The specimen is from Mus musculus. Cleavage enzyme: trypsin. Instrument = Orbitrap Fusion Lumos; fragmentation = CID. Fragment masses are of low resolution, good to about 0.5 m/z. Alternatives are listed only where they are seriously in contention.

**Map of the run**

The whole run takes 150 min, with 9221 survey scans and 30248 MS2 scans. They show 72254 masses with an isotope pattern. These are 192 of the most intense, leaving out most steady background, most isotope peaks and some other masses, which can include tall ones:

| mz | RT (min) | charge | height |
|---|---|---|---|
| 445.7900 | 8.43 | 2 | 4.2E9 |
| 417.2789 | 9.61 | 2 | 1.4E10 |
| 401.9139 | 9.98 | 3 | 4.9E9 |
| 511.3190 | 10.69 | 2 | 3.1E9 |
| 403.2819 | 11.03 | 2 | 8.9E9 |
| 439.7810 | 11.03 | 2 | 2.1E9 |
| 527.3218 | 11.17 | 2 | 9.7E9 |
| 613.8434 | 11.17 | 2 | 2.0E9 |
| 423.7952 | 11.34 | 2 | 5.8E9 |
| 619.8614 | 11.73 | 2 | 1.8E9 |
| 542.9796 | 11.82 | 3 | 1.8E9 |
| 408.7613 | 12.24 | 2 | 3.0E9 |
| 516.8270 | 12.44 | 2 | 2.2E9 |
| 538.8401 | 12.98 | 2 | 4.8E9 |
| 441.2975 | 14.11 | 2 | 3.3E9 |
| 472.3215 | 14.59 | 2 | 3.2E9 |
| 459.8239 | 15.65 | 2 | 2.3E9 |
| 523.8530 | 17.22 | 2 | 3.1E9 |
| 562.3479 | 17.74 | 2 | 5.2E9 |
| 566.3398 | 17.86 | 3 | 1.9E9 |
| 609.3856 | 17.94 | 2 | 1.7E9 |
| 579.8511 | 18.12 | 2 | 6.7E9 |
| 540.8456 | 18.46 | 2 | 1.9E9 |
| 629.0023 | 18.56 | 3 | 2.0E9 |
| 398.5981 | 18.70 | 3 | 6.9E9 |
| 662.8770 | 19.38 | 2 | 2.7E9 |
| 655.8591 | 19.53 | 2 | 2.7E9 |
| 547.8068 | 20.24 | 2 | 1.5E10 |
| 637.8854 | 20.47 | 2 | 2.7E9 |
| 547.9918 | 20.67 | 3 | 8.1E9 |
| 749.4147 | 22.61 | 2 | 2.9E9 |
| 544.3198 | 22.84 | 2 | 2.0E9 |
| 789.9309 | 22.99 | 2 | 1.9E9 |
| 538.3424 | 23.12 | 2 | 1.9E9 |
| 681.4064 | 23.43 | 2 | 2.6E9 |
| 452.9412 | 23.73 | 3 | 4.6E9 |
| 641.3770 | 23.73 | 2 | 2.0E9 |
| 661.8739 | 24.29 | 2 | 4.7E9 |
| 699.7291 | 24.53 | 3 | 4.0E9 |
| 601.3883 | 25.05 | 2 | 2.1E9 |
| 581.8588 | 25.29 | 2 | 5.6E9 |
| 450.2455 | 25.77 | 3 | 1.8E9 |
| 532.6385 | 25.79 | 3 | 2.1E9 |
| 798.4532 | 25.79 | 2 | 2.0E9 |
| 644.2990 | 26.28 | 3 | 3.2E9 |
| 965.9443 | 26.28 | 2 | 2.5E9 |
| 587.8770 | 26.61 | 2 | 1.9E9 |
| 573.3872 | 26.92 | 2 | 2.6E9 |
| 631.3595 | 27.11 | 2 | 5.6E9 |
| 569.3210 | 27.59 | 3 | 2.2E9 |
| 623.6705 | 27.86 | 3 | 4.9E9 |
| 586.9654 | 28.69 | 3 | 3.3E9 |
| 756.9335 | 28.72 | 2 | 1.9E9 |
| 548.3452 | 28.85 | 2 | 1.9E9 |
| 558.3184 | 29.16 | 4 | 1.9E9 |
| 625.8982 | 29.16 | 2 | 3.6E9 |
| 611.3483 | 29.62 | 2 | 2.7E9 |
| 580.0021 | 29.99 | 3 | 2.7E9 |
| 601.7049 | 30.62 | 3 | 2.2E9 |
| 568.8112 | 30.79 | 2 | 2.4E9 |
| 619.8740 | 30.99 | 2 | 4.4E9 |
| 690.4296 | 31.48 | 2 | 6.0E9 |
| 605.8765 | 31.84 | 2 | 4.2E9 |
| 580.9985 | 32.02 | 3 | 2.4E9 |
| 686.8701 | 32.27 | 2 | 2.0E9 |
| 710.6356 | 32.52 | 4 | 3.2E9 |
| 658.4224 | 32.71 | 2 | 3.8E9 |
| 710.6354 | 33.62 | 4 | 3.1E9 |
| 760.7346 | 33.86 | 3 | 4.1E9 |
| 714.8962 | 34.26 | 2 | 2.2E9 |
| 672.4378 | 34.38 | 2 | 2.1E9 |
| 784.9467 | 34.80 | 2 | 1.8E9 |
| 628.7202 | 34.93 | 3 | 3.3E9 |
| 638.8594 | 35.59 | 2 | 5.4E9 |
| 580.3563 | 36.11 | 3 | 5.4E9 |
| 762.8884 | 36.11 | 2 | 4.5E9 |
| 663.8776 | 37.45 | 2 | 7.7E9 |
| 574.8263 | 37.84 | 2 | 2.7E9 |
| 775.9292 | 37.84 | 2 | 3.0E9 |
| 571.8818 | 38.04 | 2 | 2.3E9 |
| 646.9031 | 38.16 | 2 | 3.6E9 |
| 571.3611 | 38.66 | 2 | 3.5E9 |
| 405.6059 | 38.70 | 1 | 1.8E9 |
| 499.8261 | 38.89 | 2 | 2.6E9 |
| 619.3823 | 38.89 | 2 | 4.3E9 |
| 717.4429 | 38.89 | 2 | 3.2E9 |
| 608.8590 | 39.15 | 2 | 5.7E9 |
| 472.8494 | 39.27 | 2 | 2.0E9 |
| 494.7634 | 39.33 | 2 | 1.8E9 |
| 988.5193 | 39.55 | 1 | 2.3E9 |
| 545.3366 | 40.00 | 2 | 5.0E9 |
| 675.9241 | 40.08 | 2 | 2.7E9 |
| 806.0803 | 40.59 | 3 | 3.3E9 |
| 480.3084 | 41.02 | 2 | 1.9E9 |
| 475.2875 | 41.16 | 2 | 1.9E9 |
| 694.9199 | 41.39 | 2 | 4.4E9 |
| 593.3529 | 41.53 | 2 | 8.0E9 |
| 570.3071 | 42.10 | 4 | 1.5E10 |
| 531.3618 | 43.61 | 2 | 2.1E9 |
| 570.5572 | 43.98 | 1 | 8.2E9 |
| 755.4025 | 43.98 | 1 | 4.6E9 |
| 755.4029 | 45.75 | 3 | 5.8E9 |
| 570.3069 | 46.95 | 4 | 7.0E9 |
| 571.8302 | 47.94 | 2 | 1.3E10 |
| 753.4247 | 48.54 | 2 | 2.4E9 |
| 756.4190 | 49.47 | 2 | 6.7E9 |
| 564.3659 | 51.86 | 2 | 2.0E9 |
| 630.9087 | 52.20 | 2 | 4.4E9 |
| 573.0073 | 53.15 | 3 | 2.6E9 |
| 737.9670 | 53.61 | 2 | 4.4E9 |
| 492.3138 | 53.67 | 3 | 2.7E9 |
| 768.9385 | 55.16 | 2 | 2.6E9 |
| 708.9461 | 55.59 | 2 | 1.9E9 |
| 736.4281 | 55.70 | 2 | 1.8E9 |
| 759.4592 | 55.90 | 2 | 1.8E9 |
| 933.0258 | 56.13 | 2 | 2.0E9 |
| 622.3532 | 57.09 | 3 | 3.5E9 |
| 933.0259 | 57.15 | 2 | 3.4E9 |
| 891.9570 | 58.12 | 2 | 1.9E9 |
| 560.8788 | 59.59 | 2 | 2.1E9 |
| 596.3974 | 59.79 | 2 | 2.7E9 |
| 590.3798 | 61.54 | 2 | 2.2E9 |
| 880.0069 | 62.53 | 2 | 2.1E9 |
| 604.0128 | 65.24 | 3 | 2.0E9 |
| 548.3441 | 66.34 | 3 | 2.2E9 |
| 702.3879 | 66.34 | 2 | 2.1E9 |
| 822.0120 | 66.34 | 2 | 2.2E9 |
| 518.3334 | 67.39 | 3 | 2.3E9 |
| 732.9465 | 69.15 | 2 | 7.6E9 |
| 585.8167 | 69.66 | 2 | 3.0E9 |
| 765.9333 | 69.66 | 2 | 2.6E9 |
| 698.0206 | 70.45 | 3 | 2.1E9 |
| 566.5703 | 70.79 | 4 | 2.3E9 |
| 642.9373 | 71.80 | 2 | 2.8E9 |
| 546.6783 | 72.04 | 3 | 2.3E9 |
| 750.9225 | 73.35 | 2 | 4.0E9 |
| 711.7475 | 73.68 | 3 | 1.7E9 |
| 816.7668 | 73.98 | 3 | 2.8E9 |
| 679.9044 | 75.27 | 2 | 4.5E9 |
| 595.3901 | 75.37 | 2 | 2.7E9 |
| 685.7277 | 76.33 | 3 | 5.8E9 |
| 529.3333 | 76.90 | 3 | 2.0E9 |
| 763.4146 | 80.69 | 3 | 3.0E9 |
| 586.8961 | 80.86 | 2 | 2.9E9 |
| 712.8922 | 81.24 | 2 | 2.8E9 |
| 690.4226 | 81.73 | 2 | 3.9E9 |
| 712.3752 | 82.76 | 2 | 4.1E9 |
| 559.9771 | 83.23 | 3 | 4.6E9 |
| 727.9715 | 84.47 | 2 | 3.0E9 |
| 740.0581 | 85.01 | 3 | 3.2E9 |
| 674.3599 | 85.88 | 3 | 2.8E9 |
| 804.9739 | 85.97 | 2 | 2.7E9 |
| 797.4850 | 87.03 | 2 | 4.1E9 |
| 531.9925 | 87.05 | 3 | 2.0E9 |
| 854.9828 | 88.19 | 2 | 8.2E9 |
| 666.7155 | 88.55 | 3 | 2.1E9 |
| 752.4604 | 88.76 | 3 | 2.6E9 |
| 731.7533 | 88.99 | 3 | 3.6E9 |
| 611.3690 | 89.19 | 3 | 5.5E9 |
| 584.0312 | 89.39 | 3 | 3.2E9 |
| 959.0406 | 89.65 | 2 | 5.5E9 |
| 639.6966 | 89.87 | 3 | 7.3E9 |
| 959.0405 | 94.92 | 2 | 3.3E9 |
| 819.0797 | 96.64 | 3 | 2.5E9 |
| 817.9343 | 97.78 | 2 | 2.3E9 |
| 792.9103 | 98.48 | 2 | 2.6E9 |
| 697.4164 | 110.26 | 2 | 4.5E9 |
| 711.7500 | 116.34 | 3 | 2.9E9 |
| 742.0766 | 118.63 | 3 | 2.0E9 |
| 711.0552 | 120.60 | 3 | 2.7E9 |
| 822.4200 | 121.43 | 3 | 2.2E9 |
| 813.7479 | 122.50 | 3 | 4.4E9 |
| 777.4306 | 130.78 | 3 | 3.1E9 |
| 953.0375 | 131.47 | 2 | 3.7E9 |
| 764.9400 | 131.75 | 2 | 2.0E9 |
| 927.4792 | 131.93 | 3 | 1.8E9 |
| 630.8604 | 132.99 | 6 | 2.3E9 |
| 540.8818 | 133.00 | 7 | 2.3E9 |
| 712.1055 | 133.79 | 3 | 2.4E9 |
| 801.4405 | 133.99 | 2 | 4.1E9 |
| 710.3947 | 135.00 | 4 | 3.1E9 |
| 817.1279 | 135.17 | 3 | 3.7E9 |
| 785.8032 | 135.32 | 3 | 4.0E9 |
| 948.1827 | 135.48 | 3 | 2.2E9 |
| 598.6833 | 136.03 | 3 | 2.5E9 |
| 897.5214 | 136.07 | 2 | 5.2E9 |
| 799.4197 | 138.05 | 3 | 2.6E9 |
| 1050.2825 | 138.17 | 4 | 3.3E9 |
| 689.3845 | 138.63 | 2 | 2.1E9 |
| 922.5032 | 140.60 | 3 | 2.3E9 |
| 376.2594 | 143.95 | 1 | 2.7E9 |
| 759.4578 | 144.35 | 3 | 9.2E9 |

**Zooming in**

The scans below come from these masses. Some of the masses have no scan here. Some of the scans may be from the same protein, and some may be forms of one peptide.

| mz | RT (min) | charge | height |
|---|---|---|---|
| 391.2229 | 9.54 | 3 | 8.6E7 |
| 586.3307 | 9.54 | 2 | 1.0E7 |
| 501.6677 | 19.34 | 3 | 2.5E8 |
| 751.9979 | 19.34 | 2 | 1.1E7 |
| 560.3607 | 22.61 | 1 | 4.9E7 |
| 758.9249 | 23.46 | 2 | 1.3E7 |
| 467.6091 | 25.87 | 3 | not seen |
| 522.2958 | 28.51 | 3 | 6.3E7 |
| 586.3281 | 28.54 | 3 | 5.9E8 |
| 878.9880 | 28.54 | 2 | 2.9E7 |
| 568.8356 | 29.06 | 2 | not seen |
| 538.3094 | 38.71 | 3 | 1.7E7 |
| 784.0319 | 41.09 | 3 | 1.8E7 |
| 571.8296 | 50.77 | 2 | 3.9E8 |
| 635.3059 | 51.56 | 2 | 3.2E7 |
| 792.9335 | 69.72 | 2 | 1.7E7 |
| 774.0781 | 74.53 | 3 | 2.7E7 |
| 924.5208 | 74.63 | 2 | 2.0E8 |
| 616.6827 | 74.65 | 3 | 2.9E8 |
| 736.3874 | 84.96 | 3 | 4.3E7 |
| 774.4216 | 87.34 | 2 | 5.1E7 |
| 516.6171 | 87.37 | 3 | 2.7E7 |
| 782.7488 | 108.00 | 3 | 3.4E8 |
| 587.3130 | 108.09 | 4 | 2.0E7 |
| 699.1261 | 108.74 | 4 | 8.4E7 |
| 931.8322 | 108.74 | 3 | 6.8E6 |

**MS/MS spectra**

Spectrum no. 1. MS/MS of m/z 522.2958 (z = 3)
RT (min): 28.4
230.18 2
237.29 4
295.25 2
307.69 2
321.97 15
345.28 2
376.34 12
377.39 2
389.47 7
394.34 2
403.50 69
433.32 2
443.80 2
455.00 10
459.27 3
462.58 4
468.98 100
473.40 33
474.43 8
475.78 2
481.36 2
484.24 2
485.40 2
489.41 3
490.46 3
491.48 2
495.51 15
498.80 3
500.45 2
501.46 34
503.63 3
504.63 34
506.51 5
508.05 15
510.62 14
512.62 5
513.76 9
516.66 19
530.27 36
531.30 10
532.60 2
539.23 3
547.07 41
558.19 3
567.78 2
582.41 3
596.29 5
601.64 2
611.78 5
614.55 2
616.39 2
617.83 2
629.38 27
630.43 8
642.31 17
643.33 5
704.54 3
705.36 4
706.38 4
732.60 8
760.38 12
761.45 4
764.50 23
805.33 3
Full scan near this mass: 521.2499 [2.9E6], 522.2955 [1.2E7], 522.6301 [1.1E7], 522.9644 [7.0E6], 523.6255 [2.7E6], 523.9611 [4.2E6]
Fragment annotation: 376.34 (y1 +K(tmt)); 473.40 (y2 +P); 530.27 (y3 +G); 629.38 (y4 +V); 760.38 (y5 +M); 642.31 (b3 +(tmt)-FQH); 321.97 (b3(2+)); 805.33 (b4 +Y); 403.50 (b4(2+)); 468.98 (b5(2+) +M); 547.07 (b7(2+) +VG); 377.39 (y1 13C); 474.43 (y2 13C); 531.30 (y3 13C); 630.43 (y4 13C); 643.33 (b3 13C); 761.45 (y5 13C)
Candidate peptides: {"(tmt)-FQHYMVGPK(tmt)": 0.99}

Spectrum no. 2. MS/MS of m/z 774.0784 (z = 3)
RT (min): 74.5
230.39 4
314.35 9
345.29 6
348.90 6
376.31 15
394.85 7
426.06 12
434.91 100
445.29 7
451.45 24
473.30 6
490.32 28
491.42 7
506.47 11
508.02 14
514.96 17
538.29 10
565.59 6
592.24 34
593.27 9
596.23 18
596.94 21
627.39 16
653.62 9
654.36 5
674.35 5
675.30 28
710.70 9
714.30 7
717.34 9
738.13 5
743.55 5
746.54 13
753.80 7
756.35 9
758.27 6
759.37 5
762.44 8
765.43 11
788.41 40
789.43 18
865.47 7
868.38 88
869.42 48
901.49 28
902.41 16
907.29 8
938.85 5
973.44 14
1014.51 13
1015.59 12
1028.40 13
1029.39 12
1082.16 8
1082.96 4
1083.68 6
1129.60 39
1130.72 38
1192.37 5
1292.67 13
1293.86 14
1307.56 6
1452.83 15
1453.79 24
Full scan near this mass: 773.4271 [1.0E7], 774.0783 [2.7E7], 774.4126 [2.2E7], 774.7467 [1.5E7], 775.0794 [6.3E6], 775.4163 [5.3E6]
Fragment annotation: 376.31 (y1 +K(tmt)); 490.32 (y2 +N); 627.39 (y3 +H); 314.35 (y3(2+)); 714.30 (y4 +S); 868.38 (y6 +PG); 434.91 (y6(2+)); 1028.40 (y7 +C(cam)); 514.96 (y7(2+)); 596.23 (y8(2+) +Y); 710.70 (y10(2+) +LD); 938.85 (y14(2+)); 445.29 (b2 +(tmt)-NT); 592.24 (b3 +F); 345.29 (b4(2+) +P); 788.41 (b5 +V); 394.85 (b5(2+)); 901.49 (b6 +L); 451.45 (b6(2+)); 1014.51 (b7 +L); 508.02 (b7(2+)); 1129.60 (b8 +D); 565.59 (b8(2+)); 1292.67 (b9 +Y); 1452.83 (b10 +C(cam)); 973.44 (b15(2+)); 473.30 (y2-NH3); 653.62 (y9(2+) or y15-H2O(3+)); 491.42 (y2 13C); 593.27 (b3 13C); 789.43 (b5 13C); 869.42 (y6 13C); 902.41 (b6 13C)
Candidate peptides: {"(tmt)-NTFPVLLDYC(cam)PGSHNK(tmt)": 0.99}

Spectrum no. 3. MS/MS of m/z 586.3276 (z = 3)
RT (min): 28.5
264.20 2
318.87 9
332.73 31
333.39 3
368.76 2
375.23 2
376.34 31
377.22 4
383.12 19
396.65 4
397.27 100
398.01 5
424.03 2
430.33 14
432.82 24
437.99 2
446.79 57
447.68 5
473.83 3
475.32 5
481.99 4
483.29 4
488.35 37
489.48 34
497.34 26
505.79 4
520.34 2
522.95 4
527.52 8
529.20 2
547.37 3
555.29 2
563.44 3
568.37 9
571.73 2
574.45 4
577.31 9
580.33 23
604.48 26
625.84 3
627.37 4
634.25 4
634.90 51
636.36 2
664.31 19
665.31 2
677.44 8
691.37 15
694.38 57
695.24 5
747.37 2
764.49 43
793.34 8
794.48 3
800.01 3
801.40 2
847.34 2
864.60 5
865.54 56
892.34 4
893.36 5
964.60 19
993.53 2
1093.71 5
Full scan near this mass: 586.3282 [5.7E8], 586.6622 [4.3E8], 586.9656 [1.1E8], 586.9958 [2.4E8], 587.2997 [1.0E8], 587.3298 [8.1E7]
Fragment annotation: 376.34 (y1 +K(tmt)); 604.48 (y3 +DI); 764.49 (y4 +C(cam)); 383.12 (y4(2+)); 865.54 (y5 +T); 964.60 (y6 +V); 1093.71 (y7 +E); 547.37 (y7(2+)); 430.33 (b2 +(tmt)-SL); 527.52 (b3 +P); 332.73 (b4(2+) +H); 397.27 (b5(2+) +E); 446.79 (b6(2+) +V); 993.53 (b7 +T); 497.34 (b7(2+)); 577.31 (b8(2+) +C(cam)); 634.90 (b9(2+) +D); 691.37 (b10(2+) +I); 473.83 (y6-H2O(2+)); 488.35 (b7-H2O(2+)); 568.37 (b8-H2O(2+)); 664.31 (y9(2+) or b4); 580.33 (p-H2O(3+)); 377.22 (y1 13C)
Candidate peptides: {"(tmt)-SLPHEVTC(cam)DIK(tmt)": 0.99}

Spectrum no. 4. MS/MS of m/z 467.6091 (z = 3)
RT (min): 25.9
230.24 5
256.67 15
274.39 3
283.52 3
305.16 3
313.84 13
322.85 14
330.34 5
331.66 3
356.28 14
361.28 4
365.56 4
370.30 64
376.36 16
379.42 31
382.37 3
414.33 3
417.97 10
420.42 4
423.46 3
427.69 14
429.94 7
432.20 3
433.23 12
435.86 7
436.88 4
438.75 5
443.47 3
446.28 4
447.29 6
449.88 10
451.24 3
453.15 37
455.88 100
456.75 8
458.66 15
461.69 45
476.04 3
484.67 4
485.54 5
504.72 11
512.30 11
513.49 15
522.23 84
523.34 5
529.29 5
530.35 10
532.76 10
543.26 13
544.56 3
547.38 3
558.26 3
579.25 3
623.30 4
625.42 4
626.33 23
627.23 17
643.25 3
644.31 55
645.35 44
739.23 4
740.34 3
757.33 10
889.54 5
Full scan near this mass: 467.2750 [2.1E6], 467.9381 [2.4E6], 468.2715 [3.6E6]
Fragment annotation: 322.85 (y6(2+)); 757.33 (y7 +L); 370.30 (b5-H2O(2+) or y7-H2O(2+)); 379.42 (y7(2+) or b5(2+)); 427.69 (y8(2+) or b6(2+)); 530.35 (y5-NH3 or b3-NH3); 626.33 (b4-H2O or y6-H2O); 644.31 (y6 or b4); 461.69 (p-H2O(3+))
Candidate peptides: {"(tmt)-FIGPLPREGSV": 0.95}

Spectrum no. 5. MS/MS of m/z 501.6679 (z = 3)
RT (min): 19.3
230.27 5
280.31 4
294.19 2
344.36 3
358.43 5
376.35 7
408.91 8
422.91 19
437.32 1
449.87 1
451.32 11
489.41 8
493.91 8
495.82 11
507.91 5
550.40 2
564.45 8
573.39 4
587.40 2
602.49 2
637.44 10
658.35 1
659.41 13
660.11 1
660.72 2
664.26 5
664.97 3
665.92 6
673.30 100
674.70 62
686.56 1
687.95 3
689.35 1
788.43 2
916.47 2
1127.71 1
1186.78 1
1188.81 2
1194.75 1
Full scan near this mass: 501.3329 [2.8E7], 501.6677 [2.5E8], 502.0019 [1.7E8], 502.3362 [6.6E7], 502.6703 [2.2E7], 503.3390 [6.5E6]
Fragment annotation: 376.35 (y1 +K(tmt)); 489.41 (y2 +L); 602.49 (y3 +L); 659.41 (y4 +G); 788.43 (y5 +E); 916.47 (y6 +Q); 294.19 (b1(2+) +(tmt)-K(tmt)); 422.91 (b3(2+) +QE); 451.32 (b4(2+) +G); 507.91 (b5(2+) +L); 1127.71 (b6 +L); 564.45 (b6(2+)); 495.82 (p-H2O(3+))
Candidate peptides: {"(tmt)-K(tmt)QEGLLK(tmt)": 0.99}

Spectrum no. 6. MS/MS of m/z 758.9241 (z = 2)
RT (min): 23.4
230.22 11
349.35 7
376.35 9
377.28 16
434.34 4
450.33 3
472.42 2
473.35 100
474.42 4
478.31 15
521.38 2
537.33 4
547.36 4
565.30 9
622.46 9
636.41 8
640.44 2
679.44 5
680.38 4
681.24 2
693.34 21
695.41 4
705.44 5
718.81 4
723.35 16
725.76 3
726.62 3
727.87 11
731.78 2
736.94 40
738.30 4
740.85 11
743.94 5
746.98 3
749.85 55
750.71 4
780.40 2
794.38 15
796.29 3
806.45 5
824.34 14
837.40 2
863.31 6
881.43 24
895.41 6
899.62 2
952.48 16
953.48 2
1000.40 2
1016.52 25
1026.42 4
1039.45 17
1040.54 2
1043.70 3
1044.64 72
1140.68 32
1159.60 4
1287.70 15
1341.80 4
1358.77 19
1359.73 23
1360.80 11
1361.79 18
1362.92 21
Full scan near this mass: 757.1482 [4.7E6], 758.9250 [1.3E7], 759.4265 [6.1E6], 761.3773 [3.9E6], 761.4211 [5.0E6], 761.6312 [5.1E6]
Fragment annotation: 376.35 (y1 +K(tmt)); 473.35 (y2 +P); 636.41 (y3 +Y); 693.34 (y4 +G); 794.38 (y5 +T); 895.41 (y6 +T); 952.48 (y7 +G); 1039.45 (y8 +S); 1140.68 (y9 +T); 377.28 (b1 +(tmt)-F); 478.31 (b2 +T); 565.30 (b3 +S); 622.46 (b4 +G); 723.35 (b5 +T); 824.34 (b6 +T); 881.43 (b7 +G); 1044.64 (b8 +Y); 547.36 (b3-H2O); 705.44 (b5-H2O); 806.45 (b6-H2O); 863.31 (b7-H2O); 1026.42 (b8-H2O); 349.35 (a1); 450.33 (a2); 537.33 (a3); 695.41 (a5); 1016.52 (a8); 749.85 (p-H2O(2+)); 474.42 (y2 13C); 953.48 (y7 13C); 1040.54 (y8 13C)
Candidate peptides: {"(tmt)-FTSGTTGYPK(tmt)": 0.99}

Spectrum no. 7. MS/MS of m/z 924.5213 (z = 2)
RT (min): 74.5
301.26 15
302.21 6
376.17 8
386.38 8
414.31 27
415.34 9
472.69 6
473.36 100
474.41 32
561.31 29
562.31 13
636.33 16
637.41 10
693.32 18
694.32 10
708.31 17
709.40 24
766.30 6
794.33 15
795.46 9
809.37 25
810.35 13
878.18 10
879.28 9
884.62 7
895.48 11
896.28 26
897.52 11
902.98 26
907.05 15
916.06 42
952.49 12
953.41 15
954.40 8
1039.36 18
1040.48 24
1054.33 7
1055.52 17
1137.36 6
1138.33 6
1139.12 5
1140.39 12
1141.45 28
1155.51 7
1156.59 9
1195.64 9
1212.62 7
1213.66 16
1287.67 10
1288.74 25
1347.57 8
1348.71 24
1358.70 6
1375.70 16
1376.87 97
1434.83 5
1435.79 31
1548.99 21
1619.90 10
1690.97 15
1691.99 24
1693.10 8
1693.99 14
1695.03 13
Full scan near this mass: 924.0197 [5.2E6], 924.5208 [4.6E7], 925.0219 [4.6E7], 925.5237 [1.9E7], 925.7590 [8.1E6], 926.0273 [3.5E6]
Relative to scan 6, the neutral mass is about 331.19 Da heavier. Recurring here: that scan's y2, y3, y4, y5, y6, y7, y8 and y9. Shifted by that mass: that scan's b1 to 708.31 (b4 here), b2 to 809.37 (b5 here), b3 to 896.28 (b6 here), b4 to 953.41 (b7 here), b5 to 1054.33 (b8 here).
Fragment annotation: 376.17 (y1 +K(tmt)); 473.36 (y2 +P); 636.33 (y3 +Y); 693.32 (y4 +G); 794.33 (y5 +T); 895.48 (y6 +T); 952.49 (y7 +G); 1039.36 (y8 +S); 1140.39 (y9 +T); 1287.67 (y10 +F); 1434.83 (y11 +F); 301.26 (b1 +(tmt)-A); 414.31 (b2 +I); 561.31 (b3 +F); 708.31 (b4 +F); 809.37 (b5 +T); 896.28 (b6 +S); 953.41 (b7 +G); 1054.33 (b8 +T); 1155.51 (b9 +T); 1212.62 (b10 +G); 1375.70 (b11 +Y); 386.38 (a2); 415.34 (b2 13C); 474.41 (y2 13C); 562.31 (b3 13C); 694.32 (y4 13C); 795.46 (y5 13C); 810.35 (b5 13C); 954.40 (b7 13C)
Candidate peptides: {"(tmt)-AIFFTSGTTGYPK(tmt)": 0.99}

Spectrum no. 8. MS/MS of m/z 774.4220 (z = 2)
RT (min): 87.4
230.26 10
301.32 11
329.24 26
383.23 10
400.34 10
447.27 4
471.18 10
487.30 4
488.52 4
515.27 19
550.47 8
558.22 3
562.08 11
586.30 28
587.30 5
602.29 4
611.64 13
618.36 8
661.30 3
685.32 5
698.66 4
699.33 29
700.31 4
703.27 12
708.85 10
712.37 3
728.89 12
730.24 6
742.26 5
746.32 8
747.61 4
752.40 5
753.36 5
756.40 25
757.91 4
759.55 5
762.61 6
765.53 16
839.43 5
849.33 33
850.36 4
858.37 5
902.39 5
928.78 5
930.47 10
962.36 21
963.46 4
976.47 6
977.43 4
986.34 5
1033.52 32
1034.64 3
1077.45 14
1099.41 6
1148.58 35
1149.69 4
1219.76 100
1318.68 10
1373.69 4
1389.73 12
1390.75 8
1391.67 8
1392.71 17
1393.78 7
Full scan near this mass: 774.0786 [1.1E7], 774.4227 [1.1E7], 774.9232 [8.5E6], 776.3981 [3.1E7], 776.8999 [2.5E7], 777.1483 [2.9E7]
Fragment annotation: 400.34 (y3 +PQR); 471.18 (y4 +A); 618.36 (y5 +F); 849.33 (y7 +AC(cam)); 962.36 (y8 +I); 1033.52 (y9 +A); 1219.76 (y10 +W); 329.24 (b1 +(tmt)-V); 515.27 (b2 +W); 586.30 (b3 +A); 699.33 (b4 +I); 930.47 (b6 +AC(cam)); 1077.45 (b7 +F); 1148.58 (b8 +A); 1373.69 (b10 +PQ); 383.23 (y3-NH3); 752.40 (b5-H2O); 487.30 (a2); 558.22 (a3); 902.39 (a6); 765.53 (p-H2O(2+)); 587.30 (b3 13C); 700.31 (b4 13C); 850.36 (y7 13C); 963.46 (y8 13C); 1034.64 (y9 13C); 1149.69 (b8 13C)
Candidate peptides: {"(tmt)-VWAIAC(cam)FAPQR": 0.99}

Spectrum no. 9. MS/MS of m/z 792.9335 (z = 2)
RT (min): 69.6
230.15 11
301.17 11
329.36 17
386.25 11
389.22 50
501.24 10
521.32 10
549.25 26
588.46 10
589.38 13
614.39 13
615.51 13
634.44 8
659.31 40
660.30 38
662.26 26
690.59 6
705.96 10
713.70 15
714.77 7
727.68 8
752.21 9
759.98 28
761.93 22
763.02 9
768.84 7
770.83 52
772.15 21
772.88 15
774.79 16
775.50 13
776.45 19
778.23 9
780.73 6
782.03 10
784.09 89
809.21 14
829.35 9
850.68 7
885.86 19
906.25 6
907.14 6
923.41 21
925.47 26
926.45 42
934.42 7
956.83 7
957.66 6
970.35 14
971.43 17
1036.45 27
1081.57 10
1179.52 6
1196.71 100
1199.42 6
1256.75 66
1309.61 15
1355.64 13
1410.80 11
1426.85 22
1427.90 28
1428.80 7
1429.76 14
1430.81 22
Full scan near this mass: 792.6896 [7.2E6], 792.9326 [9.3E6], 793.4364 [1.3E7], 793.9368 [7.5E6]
Fragment annotation: 389.22 (y3 +LTR); 752.21 (y6 +TFD); 809.21 (y7 +G); 923.41 (y8 +N); 1036.45 (y9 +I); 1199.42 (y10 +Y); 1256.75 (y11 +G); 329.36 (b1 +(tmt)-V); 386.25 (b2 +G); 549.25 (b3 +Y); 662.26 (b4 +I); 776.45 (b5 +N); 934.42 (b7 +GT); 1081.57 (b8 +F); 1196.71 (b9 +D); 1309.61 (b10 +L); 1410.80 (b11 +T); 1179.52 (b9-NH3); 301.17 (a1); 521.32 (a3); 784.09 (p-H2O(2+))
Candidate peptides: {"(tmt)-VGYINGTFDLTR": 0.99}

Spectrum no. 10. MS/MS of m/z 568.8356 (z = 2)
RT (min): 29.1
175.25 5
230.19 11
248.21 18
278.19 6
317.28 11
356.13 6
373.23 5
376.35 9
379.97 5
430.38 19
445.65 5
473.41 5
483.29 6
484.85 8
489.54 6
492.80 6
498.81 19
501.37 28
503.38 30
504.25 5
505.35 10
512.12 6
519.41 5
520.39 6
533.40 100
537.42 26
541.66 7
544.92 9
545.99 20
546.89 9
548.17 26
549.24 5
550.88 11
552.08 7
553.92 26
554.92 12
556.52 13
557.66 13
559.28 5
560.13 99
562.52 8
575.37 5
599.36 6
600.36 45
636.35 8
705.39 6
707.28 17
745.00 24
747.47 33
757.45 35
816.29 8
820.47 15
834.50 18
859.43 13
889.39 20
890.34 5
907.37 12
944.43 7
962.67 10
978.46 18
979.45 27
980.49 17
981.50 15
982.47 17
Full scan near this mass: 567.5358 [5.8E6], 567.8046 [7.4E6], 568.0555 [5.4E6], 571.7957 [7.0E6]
Fragment annotation: 175.25 (y1 +R); 537.42 (y4 +FSQ); 636.35 (y5 +V); 707.28 (y6 +A); 820.47 (y7 +L); 317.28 (b1 +(tmt)-S); 430.38 (b2 +L); 501.37 (b3 +A); 600.36 (b4 +V); 747.47 (b5 +F); 834.50 (b6 +S); 962.67 (b7 +Q); 373.23 (y3-NH3); 519.41 (y4-H2O); 483.29 (b3-H2O); 473.41 (a3); 560.13 (p-H2O(2+))
Candidate peptides: {"(tmt)-SLAVFSQR": 0.99}

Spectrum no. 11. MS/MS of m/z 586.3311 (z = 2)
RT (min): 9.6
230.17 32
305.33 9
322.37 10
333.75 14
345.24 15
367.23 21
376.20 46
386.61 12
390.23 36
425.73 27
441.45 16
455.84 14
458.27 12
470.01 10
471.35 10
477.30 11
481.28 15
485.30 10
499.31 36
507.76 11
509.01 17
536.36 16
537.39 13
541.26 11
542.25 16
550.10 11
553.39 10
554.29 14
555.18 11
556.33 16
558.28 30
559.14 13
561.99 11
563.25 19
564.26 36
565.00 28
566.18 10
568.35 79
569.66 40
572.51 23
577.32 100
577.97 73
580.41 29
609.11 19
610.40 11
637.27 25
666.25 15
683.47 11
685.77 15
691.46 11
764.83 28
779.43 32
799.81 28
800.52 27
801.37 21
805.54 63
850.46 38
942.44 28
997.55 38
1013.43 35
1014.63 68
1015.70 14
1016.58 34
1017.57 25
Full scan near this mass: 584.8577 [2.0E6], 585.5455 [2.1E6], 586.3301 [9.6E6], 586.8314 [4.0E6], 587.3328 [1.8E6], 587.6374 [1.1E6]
Fragment annotation: 322.37 (y2 +FR); 563.25 (y5 +GLA); 691.46 (y6 +Q); 805.54 (y7 +N); 367.23 (b1 +(tmt)-H); 481.28 (b2 +N); 666.25 (b4 +QG); 779.43 (b5 +L); 390.23 (b5(2+)); 850.46 (b6 +A); 997.55 (b7 +F); 499.31 (b7(2+)); 577.32 (p-H2O(2+))
Candidate peptides: {"(tmt)-HNQGLAFR": 0.99}

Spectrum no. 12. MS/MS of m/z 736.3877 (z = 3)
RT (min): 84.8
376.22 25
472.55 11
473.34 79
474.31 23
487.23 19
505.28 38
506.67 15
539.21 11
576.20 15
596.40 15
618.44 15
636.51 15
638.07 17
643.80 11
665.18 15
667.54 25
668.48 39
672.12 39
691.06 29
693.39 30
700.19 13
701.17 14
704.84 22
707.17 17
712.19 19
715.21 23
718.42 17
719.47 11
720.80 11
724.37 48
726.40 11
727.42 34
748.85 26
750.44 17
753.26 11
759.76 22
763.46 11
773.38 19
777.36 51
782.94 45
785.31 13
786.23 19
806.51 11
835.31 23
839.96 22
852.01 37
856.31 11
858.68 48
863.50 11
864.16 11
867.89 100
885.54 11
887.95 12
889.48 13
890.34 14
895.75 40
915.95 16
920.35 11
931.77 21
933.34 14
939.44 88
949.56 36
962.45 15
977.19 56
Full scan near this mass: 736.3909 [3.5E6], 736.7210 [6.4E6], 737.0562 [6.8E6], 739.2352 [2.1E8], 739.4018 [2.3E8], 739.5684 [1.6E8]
Against scan 7, the neutral mass is about 359.11 Da heavier. The peaks in common include that scan's y1, y2, y3, y4 and y6. Shifted by that mass: that scan's b2 to 773.38 (b5 here), b3 to 920.35 (b6 here).
Fragment annotation: 376.22 (y1 +K(tmt)); 473.34 (y2 +P); 636.51 (y3 +Y); 693.39 (y4 +G); 895.75 (y6 +TT); 773.38 (b5); 920.35 (b6 +F); 867.89 (b14(2+)); 777.36 (b13-H2O(2+) or y5-NH3); 474.31 (y2 13C)
Candidate peptides: {"(tmt)-DPM(ox)AIFFTSGTTGYPK(tmt)": 0.90}

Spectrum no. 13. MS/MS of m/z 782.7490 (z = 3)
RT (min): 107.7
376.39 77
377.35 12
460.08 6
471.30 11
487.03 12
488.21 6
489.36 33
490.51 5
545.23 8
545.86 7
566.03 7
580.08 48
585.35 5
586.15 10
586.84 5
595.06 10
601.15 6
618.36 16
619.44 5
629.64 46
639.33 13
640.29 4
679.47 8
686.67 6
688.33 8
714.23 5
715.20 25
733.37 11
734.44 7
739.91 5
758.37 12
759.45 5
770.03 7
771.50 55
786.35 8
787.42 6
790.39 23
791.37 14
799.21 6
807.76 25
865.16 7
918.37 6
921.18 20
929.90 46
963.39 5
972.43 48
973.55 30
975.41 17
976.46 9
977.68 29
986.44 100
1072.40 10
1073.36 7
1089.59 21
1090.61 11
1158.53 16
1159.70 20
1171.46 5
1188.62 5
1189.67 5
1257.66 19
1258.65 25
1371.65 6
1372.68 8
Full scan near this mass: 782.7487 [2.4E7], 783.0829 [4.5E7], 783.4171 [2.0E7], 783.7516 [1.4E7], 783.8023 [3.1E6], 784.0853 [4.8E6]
Fragment annotation: 376.39 (y1 +K(tmt)); 489.36 (y2 +I); 618.36 (y3 +E); 733.37 (y4 +D); 790.39 (y5 +G); 918.37 (y6 +Q); 975.41 (y7 +G); 1089.59 (y8 +N); 545.23 (y8(2+)); 1188.62 (y9 +V); 595.06 (y9(2+)); 688.33 (y10(2+) +W); 639.33 (b5); 786.35 (b6 +F); 972.43 (b7 +W); 1158.53 (b8 +W); 580.08 (b8(2+)); 1257.66 (b9 +V); 629.64 (b9(2+)); 1371.65 (b10 +N); 807.76 (b13(2+) +GQG); 929.90 (b15(2+) +DE); 986.44 (b16(2+) +I); 770.03 (b12-H2O(2+)); 758.37 (a6); 471.30 (b3 or y2-H2O); 377.35 (y1 13C); 490.51 (y2 13C); 619.44 (y3 13C); 640.29 (b5 13C); 734.44 (y4 13C); 791.37 (y5 13C); 973.55 (b7 13C); 976.46 (y7 13C); 1090.61 (y8 13C)
Candidate peptides: {"(tmt)-GPSPAFWWVNGQGDEIK(tmt)": 0.99}

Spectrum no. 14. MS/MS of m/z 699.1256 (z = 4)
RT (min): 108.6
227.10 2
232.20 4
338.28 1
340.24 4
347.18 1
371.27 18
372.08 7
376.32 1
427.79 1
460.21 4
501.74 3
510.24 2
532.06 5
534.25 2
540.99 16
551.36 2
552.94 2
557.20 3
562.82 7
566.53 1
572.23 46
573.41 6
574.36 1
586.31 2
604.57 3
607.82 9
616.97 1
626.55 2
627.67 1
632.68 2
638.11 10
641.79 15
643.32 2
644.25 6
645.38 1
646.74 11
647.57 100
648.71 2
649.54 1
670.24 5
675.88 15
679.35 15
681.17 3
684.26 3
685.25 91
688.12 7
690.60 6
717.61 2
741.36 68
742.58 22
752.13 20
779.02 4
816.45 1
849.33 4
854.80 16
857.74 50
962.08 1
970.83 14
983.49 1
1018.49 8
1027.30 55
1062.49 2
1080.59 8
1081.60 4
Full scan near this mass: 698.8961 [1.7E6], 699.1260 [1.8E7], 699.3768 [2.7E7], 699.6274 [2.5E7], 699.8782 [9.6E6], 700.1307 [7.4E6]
Fragment annotation: 232.20 (y2 +GR); 460.21 (y4 +LD); 644.25 (y6 +AL); 741.36 (y7 +P); 371.27 (y7(2+)); 1080.59 (y10 +PEI); 540.99 (y10(2+)); 646.74 (y12(2+) +PN); 572.23 (b3 +(tmt)-GVW); 643.32 (b4 +A); 752.13 (b11(2+)); 857.74 (b13(2+) +PN); 1027.30 (b16(2+) +PEI); 685.25 (b16(3+)); 647.57 (y17(3+) or b15(3+)); 970.83 (y17(2+) or b15(2+)); 645.38 (y6 13C); 1081.60 (y10 13C)
Candidate peptides: {"(tmt)-GVWAPNLHFHNPNPEIPALLDGR": 0.99}

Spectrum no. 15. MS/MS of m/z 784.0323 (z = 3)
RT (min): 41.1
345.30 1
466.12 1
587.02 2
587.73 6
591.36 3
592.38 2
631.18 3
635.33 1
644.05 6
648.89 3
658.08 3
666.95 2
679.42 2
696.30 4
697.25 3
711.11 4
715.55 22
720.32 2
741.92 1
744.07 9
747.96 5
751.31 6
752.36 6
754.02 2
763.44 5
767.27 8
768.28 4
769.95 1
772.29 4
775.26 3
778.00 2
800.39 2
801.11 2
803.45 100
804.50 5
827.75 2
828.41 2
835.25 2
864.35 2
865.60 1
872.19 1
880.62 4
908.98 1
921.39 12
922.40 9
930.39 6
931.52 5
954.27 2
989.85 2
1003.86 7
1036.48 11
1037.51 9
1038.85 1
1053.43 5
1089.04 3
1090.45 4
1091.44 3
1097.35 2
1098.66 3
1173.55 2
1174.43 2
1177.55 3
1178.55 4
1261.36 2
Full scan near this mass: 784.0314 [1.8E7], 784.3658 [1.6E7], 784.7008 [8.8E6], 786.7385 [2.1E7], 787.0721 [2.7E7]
Fragment annotation: 591.36 (y5); 751.31 (y6 +C(cam)); 921.39 (y8 +GL); 1036.48 (y9 +D); 1173.55 (y10 +H); 696.30 (b4); 767.27 (b5 +A); 930.39 (b6 +Y); 1090.45 (b7 +C(cam)); 1177.55 (b8 +S); 715.55 (b10(2+) +HD); 744.07 (b11(2+) +G); 768.28 (b5 13C); 1037.51 (y9 13C); 1091.44 (b7 13C)
Candidate peptides: {"(tmt)-SYSEAYC(cam)SHDGLC(cam)FVVAR": 0.99}

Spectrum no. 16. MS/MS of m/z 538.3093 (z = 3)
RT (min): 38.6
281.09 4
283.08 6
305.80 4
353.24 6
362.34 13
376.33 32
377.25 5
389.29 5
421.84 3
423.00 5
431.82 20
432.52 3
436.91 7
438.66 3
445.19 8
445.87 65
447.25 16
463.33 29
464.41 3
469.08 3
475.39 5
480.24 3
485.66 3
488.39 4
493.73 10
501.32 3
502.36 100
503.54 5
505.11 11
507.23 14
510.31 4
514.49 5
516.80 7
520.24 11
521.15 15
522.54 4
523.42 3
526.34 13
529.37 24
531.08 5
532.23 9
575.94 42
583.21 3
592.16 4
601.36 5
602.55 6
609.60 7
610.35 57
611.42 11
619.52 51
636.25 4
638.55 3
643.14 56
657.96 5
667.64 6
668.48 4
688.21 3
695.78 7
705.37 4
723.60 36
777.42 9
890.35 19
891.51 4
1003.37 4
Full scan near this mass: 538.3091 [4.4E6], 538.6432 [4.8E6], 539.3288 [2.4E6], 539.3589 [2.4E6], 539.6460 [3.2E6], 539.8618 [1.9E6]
Fragment annotation: 376.33 (y1 +K(tmt)); 463.33 (y2 +S); 610.35 (y3 +F); 723.60 (y4 +I); 362.34 (y4(2+)); 447.25 (y6(2+) +GI); 521.15 (y7(2+) +M(ox)); 777.42 (b6); 389.29 (b6(2+)); 890.35 (b7 +I); 445.87 (b7(2+)); 502.36 (b8(2+) +I); 575.94 (b9(2+) +F); 619.52 (b10(2+) +S); 488.39 (a3); 377.25 (y1 13C); 464.41 (y2 13C); 611.42 (y3 13C); 891.51 (b7 13C)
Candidate peptides: {"(tmt)-ATNGM(ox)GIIFSK(tmt)": 0.99}

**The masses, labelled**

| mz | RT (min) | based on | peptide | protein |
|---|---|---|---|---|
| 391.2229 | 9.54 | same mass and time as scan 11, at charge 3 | (tmt)-HNQGLAFR | Acsm1 |
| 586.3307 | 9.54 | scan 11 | (tmt)-HNQGLAFR | Acsm1 |
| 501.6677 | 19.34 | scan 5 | (tmt)-K(tmt)QEGLLK(tmt) | Pdcd6ip |
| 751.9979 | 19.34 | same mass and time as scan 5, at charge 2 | (tmt)-K(tmt)QEGLLK(tmt) | Pdcd6ip |
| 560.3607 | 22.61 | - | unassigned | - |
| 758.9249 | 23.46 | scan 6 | (tmt)-FTSGTTGYPK(tmt) | Acsm1 |
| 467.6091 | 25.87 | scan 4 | (tmt)-FIGPLPREGSV | Usp47 |
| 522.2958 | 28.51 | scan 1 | (tmt)-FQHYMVGPK(tmt) | Inmt |
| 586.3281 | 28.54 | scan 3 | (tmt)-SLPHEVTC(cam)DIK(tmt) | Cyp2c50 |
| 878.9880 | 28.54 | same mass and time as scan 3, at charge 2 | (tmt)-SLPHEVTC(cam)DIK(tmt) | Cyp2c50 |
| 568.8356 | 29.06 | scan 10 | (tmt)-SLAVFSQR | Pdcd6ip |
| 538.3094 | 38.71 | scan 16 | (tmt)-ATNGM(ox)GIIFSK(tmt) | Cyp2c50 |
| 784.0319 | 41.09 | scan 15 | (tmt)-SYSEAYC(cam)SHDGLC(cam)FVVAR | Inmt |
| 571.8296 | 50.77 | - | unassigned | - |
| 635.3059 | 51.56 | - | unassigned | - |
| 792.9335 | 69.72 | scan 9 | (tmt)-VGYINGTFDLTR | Usp47 |
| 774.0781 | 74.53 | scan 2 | (tmt)-NTFPVLLDYC(cam)PGSHNK(tmt) | Cyp2c50 |
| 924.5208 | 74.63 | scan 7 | (tmt)-AIFFTSGTTGYPK(tmt) | Acsm1 |
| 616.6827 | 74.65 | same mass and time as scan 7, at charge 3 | (tmt)-AIFFTSGTTGYPK(tmt) | Acsm1 |
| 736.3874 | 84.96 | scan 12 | (tmt)-DPM(ox)AIFFTSGTTGYPK(tmt) | Acsm1 |
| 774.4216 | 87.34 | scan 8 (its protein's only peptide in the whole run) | (tmt)-VWAIAC(cam)FAPQR | Ago2 (rests on one peptide) |
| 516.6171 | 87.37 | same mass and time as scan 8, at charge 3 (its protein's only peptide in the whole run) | (tmt)-VWAIAC(cam)FAPQR | Ago2 (rests on one peptide) |
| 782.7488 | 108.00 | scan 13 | (tmt)-GPSPAFWWVNGQGDEIK(tmt) | Acsm1 |
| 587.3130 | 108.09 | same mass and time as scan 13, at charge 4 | (tmt)-GPSPAFWWVNGQGDEIK(tmt) | Acsm1 |
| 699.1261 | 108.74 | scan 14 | (tmt)-GVWAPNLHFHNPNPEIPALLDGR | Fasn |
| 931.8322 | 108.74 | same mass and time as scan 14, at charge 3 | (tmt)-GVWAPNLHFHNPNPEIPALLDGR | Fasn |

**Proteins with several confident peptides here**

- Scans 1 and 15: 2 peptides of Indolethylamine N-methyltransferase (Inmt, P40936). These scans cover residues 202-210 and 242-259 of its 264 residues.
- Scans 2, 3 and 16: 3 peptides of Cytochrome P450 2C50 (Cyp2c50, Q91X77). These scans cover residues 106-116, 217-232 and 365-375 of its 490 residues.
- Scans 4 and 9: 2 peptides of Ubiquitin carboxyl-terminal hydrolase 47 (Usp47, Q8BY87). These scans cover residues 81-92 and 153-163 of its 1376 residues.
- Scans 5 and 10: 2 peptides of Programmed cell death 6-interacting protein (Pdcd6ip, Q9WU78). These scans cover residues 366-373 and 621-627 of its 869 residues.
- Scans 6, 7, 11, 12 and 13: 5 peptides of Acyl-coenzyme A synthetase ACSM1, mitochondrial (Acsm1, Q91VA0). These scans cover residues 65-81, 215-230 and 234-241 of its 573 residues.